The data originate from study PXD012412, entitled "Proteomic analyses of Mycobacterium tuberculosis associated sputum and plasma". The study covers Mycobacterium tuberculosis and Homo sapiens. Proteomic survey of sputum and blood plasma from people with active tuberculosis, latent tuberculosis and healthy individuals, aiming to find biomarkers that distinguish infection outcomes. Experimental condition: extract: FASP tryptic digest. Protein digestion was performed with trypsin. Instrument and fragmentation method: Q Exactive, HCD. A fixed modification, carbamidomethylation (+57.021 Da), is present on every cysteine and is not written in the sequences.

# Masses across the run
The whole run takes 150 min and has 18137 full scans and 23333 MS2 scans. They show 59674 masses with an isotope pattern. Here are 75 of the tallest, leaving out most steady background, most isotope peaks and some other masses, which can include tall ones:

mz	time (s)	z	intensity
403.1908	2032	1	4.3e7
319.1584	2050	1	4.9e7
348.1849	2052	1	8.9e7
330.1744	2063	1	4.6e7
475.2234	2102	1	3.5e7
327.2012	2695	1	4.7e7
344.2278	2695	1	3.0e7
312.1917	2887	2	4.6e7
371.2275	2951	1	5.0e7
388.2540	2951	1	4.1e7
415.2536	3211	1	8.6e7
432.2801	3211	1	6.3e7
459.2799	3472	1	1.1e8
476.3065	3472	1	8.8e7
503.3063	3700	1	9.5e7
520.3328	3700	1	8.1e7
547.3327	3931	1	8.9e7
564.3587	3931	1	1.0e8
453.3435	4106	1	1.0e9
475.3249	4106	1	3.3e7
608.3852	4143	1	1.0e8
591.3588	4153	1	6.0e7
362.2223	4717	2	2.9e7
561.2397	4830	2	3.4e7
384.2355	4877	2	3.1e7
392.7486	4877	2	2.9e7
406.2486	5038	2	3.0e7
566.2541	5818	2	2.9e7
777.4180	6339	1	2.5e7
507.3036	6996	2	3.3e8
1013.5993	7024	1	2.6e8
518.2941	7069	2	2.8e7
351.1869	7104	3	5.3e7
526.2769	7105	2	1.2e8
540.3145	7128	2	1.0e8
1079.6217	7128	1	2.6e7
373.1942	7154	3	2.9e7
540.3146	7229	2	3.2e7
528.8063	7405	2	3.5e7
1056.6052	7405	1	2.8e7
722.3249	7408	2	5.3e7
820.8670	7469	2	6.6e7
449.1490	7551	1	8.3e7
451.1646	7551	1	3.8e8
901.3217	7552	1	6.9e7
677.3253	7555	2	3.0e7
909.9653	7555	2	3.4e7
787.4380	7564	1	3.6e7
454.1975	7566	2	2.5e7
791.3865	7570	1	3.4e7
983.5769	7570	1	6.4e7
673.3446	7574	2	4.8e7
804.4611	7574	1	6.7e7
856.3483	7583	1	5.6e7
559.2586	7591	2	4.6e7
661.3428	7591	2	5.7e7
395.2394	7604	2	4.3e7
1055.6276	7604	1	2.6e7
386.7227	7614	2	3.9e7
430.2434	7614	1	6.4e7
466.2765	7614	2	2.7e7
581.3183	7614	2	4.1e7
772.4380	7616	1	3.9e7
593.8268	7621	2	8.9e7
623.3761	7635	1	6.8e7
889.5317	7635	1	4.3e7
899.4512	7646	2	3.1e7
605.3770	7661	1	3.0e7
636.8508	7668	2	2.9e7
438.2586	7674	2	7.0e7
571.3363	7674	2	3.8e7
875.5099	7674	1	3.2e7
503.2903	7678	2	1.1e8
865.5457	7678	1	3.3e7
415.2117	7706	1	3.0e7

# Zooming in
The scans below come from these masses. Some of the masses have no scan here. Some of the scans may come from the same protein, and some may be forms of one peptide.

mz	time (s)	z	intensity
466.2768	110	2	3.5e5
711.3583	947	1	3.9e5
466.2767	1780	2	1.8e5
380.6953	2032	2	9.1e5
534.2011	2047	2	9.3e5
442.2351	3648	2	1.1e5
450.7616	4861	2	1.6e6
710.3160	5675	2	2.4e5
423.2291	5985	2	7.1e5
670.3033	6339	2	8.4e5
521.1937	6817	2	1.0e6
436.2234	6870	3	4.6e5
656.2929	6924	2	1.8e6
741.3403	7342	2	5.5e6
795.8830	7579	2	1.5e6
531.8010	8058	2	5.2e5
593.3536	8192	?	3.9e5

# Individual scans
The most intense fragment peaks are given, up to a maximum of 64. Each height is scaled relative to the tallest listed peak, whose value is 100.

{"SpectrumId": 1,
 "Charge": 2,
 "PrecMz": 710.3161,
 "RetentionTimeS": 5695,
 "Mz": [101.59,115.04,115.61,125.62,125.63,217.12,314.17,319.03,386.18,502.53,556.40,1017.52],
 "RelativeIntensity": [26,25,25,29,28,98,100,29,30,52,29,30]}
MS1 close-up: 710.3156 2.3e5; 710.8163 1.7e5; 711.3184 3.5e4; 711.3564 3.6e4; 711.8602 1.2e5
Candidates:
1) GATGGLCDLTCPPT (60%)
From: Mucin-5B (MUC5B, Q9HC84), if the peptide is right
Assignments: y2 (217.12), y3 (314.17)

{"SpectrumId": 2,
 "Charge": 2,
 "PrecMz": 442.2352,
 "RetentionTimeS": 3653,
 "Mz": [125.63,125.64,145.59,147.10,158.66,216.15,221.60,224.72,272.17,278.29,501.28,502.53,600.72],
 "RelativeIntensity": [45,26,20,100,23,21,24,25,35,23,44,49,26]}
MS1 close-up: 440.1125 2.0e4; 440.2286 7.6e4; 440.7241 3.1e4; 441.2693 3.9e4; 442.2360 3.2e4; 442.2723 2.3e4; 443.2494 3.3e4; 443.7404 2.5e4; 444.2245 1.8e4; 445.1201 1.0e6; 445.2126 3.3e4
Candidates:
1) DVAPTQPR (55%)
From: Gamma-tubulin complex component 6 (TUBGCP6, Q96RT7), if the peptide is right
Assignments: y2 (272.17), y4 (501.28)

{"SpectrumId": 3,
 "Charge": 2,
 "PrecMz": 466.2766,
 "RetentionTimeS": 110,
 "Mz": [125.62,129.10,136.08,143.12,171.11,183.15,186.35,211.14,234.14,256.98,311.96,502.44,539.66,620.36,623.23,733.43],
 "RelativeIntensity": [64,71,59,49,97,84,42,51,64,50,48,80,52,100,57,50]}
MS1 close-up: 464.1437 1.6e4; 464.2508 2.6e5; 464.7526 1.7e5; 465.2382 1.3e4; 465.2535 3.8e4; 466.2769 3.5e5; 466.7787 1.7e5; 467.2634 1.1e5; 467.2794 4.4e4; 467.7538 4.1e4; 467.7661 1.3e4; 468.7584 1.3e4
Candidates: not identified

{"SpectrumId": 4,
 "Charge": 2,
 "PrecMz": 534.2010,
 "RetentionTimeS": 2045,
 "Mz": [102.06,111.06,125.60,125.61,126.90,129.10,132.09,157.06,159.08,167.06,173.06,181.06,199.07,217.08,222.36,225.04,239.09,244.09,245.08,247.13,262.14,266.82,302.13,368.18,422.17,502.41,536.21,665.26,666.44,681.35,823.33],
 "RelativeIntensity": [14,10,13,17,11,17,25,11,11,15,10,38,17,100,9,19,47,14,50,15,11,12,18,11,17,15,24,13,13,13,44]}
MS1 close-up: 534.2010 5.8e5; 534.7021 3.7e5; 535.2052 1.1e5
Candidates:
1) DESAENCDK (99%)
From: Albumin (ALB, P02768)
Assignments: Imm-E (102.06), y1-H2O (129.10), a2 (217.08), b2 (245.08), y2 (262.14), y3 (422.17), y4 (536.21), y5 (665.26), y7 (823.33)

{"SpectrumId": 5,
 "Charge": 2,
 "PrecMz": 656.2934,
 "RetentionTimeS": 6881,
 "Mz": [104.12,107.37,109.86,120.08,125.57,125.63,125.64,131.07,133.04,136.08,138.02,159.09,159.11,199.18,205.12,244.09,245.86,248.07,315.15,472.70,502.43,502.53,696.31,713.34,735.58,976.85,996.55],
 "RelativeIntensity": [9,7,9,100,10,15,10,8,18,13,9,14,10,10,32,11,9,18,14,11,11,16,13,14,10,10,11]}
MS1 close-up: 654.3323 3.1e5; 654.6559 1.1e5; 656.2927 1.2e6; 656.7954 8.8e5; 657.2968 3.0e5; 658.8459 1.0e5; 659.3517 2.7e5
Candidates:
1) WQQGNVFSCSV (75%)
From: Immunoglobulin gamma-1 heavy chain (P0DOX5) (or a close relative), if the peptide is right
Assignments: Imm-F (120.08), Imm-C(cam) (133.04), Imm-W (159.09), y2 (205.12), int. SC (248.07), b2 (315.15), b6-NH3 (696.31), b6 (713.34)

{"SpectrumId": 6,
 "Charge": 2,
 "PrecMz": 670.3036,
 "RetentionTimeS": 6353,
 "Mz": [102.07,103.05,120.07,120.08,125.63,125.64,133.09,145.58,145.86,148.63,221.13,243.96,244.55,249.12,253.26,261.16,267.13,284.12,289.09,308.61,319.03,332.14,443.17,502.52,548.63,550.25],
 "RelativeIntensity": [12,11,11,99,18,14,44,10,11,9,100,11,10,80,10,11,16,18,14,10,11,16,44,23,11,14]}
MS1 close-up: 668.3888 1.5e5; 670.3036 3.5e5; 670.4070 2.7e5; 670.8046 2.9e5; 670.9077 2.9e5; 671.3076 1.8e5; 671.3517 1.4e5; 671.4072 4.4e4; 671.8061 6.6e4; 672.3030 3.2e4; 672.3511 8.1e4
Candidates:
1) TFVPGCQPGEFT (70%)
From: Neutrophil gelatinase-associated lipocalin (LCN2, P80188), if the peptide is right
Assignments: y1 (120.07), Imm-F (120.08), a2 (221.13), b2 (249.12), y2 (267.13), int. PGE (284.12), int. CQ (289.09), int. PGCQ (443.17), y5 (550.25)

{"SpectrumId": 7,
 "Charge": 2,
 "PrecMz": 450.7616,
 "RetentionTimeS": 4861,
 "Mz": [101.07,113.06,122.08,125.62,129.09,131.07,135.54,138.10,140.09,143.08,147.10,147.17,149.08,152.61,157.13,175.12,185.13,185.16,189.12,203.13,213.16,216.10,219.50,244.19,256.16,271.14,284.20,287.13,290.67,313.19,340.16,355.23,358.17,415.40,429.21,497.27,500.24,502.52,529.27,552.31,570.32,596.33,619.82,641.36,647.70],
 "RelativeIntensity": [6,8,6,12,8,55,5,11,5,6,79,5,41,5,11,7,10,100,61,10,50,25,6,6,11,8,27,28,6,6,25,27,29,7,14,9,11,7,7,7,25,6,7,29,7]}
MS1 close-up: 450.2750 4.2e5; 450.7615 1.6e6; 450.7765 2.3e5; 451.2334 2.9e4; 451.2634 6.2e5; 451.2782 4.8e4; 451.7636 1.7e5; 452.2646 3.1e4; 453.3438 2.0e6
Candidates:
1) LVAASQAALG (99%)
From: Albumin (ALB, P02768)
Assignments: Imm-Q (101.07), a2 (185.16), y2 (189.12), b2 (213.16), int. AAL (256.16), int. QAA (271.14), b3 (284.20), int. ASQ (287.13), y4-H2O (313.19), b4 (355.23), int. AASQ (358.17), b6-H2O (552.31), b6 (570.32), b7 (641.36)

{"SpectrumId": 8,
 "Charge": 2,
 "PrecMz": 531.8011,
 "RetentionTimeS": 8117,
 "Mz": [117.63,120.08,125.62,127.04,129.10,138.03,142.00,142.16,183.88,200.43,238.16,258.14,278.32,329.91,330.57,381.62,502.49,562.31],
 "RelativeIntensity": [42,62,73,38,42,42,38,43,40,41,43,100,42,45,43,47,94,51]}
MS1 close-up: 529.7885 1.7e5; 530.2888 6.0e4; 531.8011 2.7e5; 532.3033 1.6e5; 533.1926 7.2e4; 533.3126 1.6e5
Candidates: not identified

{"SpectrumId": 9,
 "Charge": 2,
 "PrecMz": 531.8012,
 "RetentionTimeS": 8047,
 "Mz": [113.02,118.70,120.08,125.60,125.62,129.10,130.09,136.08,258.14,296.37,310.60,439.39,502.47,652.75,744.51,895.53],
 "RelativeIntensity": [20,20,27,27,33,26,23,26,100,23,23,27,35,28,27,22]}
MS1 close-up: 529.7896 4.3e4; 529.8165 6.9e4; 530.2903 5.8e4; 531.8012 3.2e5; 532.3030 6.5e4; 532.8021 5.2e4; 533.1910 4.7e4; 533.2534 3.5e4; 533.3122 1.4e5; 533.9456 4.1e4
Candidates:
1) KEVVQNFAK (45%)
From: Coactosin-like protein (COTL1, Q14019), if the peptide is right
Assignments: Imm-F (120.08), y1-H2O (129.10), y1-NH3 (130.09), b2 (258.14)

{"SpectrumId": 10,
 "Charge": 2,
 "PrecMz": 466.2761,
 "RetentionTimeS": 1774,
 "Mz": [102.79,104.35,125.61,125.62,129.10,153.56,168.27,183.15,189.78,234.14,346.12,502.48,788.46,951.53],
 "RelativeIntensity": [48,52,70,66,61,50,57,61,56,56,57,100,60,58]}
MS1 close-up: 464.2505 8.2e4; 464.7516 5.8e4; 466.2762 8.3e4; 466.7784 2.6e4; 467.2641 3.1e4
Candidates: not identified

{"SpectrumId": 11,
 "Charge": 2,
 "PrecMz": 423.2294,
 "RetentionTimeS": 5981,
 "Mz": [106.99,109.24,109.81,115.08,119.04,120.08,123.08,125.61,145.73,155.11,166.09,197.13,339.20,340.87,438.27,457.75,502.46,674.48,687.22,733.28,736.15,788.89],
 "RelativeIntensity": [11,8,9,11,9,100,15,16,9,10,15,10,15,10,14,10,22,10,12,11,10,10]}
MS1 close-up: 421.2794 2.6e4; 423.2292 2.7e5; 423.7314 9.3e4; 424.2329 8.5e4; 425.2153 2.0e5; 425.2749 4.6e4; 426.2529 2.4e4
Candidates:
1) VPLQQNF (50%)
From: Neutrophil gelatinase-associated lipocalin (LCN2, P80188), if the peptide is right
Assignments: Imm-F (120.08), y1 (166.09), b2 (197.13), int. PLQ (339.20), b4 (438.27)

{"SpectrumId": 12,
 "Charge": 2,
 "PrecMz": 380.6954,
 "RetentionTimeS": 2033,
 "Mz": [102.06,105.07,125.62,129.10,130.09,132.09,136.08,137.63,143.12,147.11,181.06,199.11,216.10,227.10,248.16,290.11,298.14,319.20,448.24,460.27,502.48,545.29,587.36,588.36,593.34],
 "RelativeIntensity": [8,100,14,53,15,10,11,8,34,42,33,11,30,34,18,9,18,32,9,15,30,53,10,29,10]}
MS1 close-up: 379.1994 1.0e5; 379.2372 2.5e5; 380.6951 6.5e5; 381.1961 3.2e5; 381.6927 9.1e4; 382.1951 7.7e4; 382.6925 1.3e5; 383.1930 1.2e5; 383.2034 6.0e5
Candidates:
1) SQPEATK (99%)
From: Lactotransferrin (LTF, P02788)
Assignments: Imm-E (102.06), y1-H2O (129.10), y1-NH3 (130.09), y1 (147.11), b2 (216.10), y2 (248.16), int. PEA (298.14), y3 (319.20), y4 (448.24), y5 (545.29)

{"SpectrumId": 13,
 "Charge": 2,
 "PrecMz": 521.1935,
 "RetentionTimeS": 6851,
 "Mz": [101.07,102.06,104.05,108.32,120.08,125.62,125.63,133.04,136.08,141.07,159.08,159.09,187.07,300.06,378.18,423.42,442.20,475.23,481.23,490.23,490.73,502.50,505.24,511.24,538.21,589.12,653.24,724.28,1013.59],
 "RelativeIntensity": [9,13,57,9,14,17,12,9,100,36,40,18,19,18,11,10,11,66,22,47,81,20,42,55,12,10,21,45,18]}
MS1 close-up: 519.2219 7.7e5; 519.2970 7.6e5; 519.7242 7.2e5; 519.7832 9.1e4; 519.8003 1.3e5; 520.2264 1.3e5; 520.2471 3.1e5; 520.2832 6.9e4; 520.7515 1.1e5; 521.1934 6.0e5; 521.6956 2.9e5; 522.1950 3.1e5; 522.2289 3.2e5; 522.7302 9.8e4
Candidates:
1) GEMADCCAK (99%)
From: Albumin (ALB, P02768)
Assignments: Imm-E (102.06), Imm-M (104.05), Imm-C(cam) (133.04), a2 (159.08), b2 (187.07), y3 (378.18), y4 (538.21), y5 (653.24), y6 (724.28)

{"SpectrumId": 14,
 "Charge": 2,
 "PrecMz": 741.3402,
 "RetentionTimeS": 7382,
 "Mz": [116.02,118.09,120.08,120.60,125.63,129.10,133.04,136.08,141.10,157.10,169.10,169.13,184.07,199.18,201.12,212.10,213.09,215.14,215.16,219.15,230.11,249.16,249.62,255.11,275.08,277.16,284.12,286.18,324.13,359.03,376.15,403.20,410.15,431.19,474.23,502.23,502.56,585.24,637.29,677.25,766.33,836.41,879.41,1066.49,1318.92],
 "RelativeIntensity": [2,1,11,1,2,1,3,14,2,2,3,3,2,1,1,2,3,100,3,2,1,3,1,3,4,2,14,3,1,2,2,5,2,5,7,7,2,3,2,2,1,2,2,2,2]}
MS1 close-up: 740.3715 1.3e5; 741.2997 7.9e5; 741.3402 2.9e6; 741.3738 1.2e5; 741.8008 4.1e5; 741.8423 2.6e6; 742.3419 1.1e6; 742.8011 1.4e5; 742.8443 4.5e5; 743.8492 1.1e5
Candidates:
1) GGCASGLYPDAFAPV (75%)
From: Neutrophil elastase (ELANE, P08246), if the peptide is right
Assignments: y1 (118.09), Imm-F (120.08), Imm-C(cam) (133.04), Imm-Y (136.08), int. AP-CO (141.10), int. AP (169.10), int. PD (213.09), y2 (215.14), int. LY-CO (249.16), b3 (275.08), int. LY (277.16), int. PDA (284.12), y3 (286.18), int. YPD (376.15), int. PDAF (431.19), int. PDAFA (502.23), b7-H2O (585.24), b8 (766.33), y8 (879.41)

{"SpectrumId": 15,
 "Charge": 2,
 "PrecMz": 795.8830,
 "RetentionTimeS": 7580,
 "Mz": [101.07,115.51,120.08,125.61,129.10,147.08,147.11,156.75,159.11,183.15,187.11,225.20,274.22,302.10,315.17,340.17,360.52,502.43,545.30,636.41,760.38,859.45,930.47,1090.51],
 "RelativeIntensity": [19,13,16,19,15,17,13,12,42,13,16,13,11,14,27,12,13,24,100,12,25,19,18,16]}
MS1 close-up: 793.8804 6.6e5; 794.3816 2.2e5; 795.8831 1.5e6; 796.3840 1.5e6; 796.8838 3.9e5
Candidates:
1) SVQWCAVSQPEATK (99%)
From: Lactotransferrin (LTF, P02788)
Assignments: Imm-Q (101.07), y1-H2O (129.10), y1 (147.11), a2 (159.11), b2 (187.11), b3 (315.17), y5 (545.30), y7 (760.38), y8 (859.45), y9 (930.47), y10 (1090.51)

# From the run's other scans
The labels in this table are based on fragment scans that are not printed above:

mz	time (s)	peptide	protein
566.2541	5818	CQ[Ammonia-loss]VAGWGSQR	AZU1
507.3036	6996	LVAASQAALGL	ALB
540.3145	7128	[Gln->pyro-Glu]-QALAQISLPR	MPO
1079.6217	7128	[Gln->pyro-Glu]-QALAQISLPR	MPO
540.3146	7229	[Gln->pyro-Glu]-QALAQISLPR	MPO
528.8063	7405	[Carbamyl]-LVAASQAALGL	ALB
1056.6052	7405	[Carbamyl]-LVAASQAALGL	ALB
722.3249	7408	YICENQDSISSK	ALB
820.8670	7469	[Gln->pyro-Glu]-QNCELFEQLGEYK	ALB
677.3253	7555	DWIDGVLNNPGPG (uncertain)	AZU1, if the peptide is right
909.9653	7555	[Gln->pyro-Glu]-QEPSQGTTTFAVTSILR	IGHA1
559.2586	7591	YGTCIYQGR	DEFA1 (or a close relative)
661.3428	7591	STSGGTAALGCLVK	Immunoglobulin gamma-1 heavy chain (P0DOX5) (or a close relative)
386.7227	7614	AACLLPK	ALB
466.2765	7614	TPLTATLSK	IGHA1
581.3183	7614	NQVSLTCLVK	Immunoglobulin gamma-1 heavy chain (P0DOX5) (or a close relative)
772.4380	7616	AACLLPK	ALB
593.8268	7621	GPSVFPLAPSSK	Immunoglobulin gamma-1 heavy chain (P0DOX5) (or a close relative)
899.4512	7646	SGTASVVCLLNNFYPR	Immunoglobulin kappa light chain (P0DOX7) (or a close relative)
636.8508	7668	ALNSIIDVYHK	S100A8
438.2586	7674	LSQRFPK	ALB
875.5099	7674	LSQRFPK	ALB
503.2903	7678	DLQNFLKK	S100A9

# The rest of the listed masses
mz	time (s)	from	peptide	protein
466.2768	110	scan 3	not assigned	-
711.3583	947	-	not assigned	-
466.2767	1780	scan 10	not assigned	-
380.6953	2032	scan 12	SQPEATK	LTF
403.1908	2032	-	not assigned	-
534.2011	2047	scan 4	DESAENCDK	ALB
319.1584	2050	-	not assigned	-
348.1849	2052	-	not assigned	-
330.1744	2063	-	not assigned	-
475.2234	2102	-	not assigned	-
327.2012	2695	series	probably a PEG-type polymer or detergent, in a series with steps of C2H4O	-
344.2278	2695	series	probably a PEG-type polymer or detergent, in a series with steps of C2H4O	-
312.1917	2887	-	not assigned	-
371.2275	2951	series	probably a PEG-type polymer or detergent, in a series with steps of C2H4O	-
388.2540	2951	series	probably a PEG-type polymer or detergent, in a series with steps of C2H4O	-
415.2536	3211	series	probably a PEG-type polymer or detergent, in a series with steps of C2H4O	-
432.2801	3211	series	probably a PEG-type polymer or detergent, in a series with steps of C2H4O	-
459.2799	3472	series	probably a PEG-type polymer or detergent, in a series with steps of C2H4O	-
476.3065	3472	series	probably a PEG-type polymer or detergent, in a series with steps of C2H4O	-
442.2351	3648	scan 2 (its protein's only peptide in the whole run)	DVAPTQPR (uncertain)	TUBGCP6, if the peptide is right (rests on one peptide)
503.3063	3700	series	probably a PEG-type polymer or detergent, in a series with steps of C2H4O	-
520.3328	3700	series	probably a PEG-type polymer or detergent, in a series with steps of C2H4O	-
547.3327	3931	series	probably a PEG-type polymer or detergent, in a series with steps of C2H4O	-
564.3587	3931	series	probably a PEG-type polymer or detergent, in a series with steps of C2H4O	-
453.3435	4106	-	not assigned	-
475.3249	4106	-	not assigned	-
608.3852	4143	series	probably a PEG-type polymer or detergent, in a series with steps of C2H4O	-
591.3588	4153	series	probably a PEG-type polymer or detergent, in a series with steps of C2H4O	-
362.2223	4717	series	probably a PEG-type polymer or detergent, in a series with steps of C2H4O	-
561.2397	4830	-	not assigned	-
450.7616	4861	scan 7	LVAASQAALG	ALB
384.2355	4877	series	probably a PEG-type polymer or detergent, in a series with steps of C2H4O	-
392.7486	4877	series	probably a PEG-type polymer or detergent, in a series with steps of C2H4O	-
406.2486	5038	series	probably a PEG-type polymer or detergent, in a series with steps of C2H4O	-
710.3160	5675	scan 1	GATGGLCDLTCPPT (uncertain)	MUC5B, if the peptide is right
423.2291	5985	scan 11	VPLQQNF (only a guess)	LCN2, if the peptide is right
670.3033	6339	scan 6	TFVPGCQPGEFT (uncertain)	LCN2, if the peptide is right
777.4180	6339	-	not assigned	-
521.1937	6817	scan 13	GEMADCCAK	ALB
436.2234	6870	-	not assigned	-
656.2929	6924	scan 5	WQQGNVFSCSV (uncertain)	Immunoglobulin gamma-1 heavy chain (P0DOX5) (or a close relative), if the peptide is right
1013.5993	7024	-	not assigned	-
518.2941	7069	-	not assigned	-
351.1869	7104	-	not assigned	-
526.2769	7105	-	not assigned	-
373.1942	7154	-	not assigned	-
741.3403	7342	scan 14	GGCASGLYPDAFAPV (uncertain)	ELANE, if the peptide is right
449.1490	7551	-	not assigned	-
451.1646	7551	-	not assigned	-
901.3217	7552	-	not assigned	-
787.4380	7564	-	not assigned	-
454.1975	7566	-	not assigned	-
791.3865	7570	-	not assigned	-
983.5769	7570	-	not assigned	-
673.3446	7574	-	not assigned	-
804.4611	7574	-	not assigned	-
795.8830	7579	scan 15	SVQWCAVSQPEATK	LTF
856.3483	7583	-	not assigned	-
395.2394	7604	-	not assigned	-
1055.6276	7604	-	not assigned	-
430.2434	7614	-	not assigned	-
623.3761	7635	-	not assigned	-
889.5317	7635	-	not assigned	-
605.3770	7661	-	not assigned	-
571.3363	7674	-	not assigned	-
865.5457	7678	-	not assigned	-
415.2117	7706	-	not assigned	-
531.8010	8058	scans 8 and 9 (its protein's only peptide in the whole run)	KEVVQNFAK (only a guess)	COTL1, if the peptide is right (rests on one peptide)
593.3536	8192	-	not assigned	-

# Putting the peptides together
- Scans 4, 7 and 13: 3 peptides of Albumin (ALB, P02768). These scans cover residues 80-88, 109-117 and 599-608 of its 609 residues.
- Scans 12 and 15: 2 peptides of Lactotransferrin (LTF, P02788). These scans cover residues 24-37 of its 710 residues.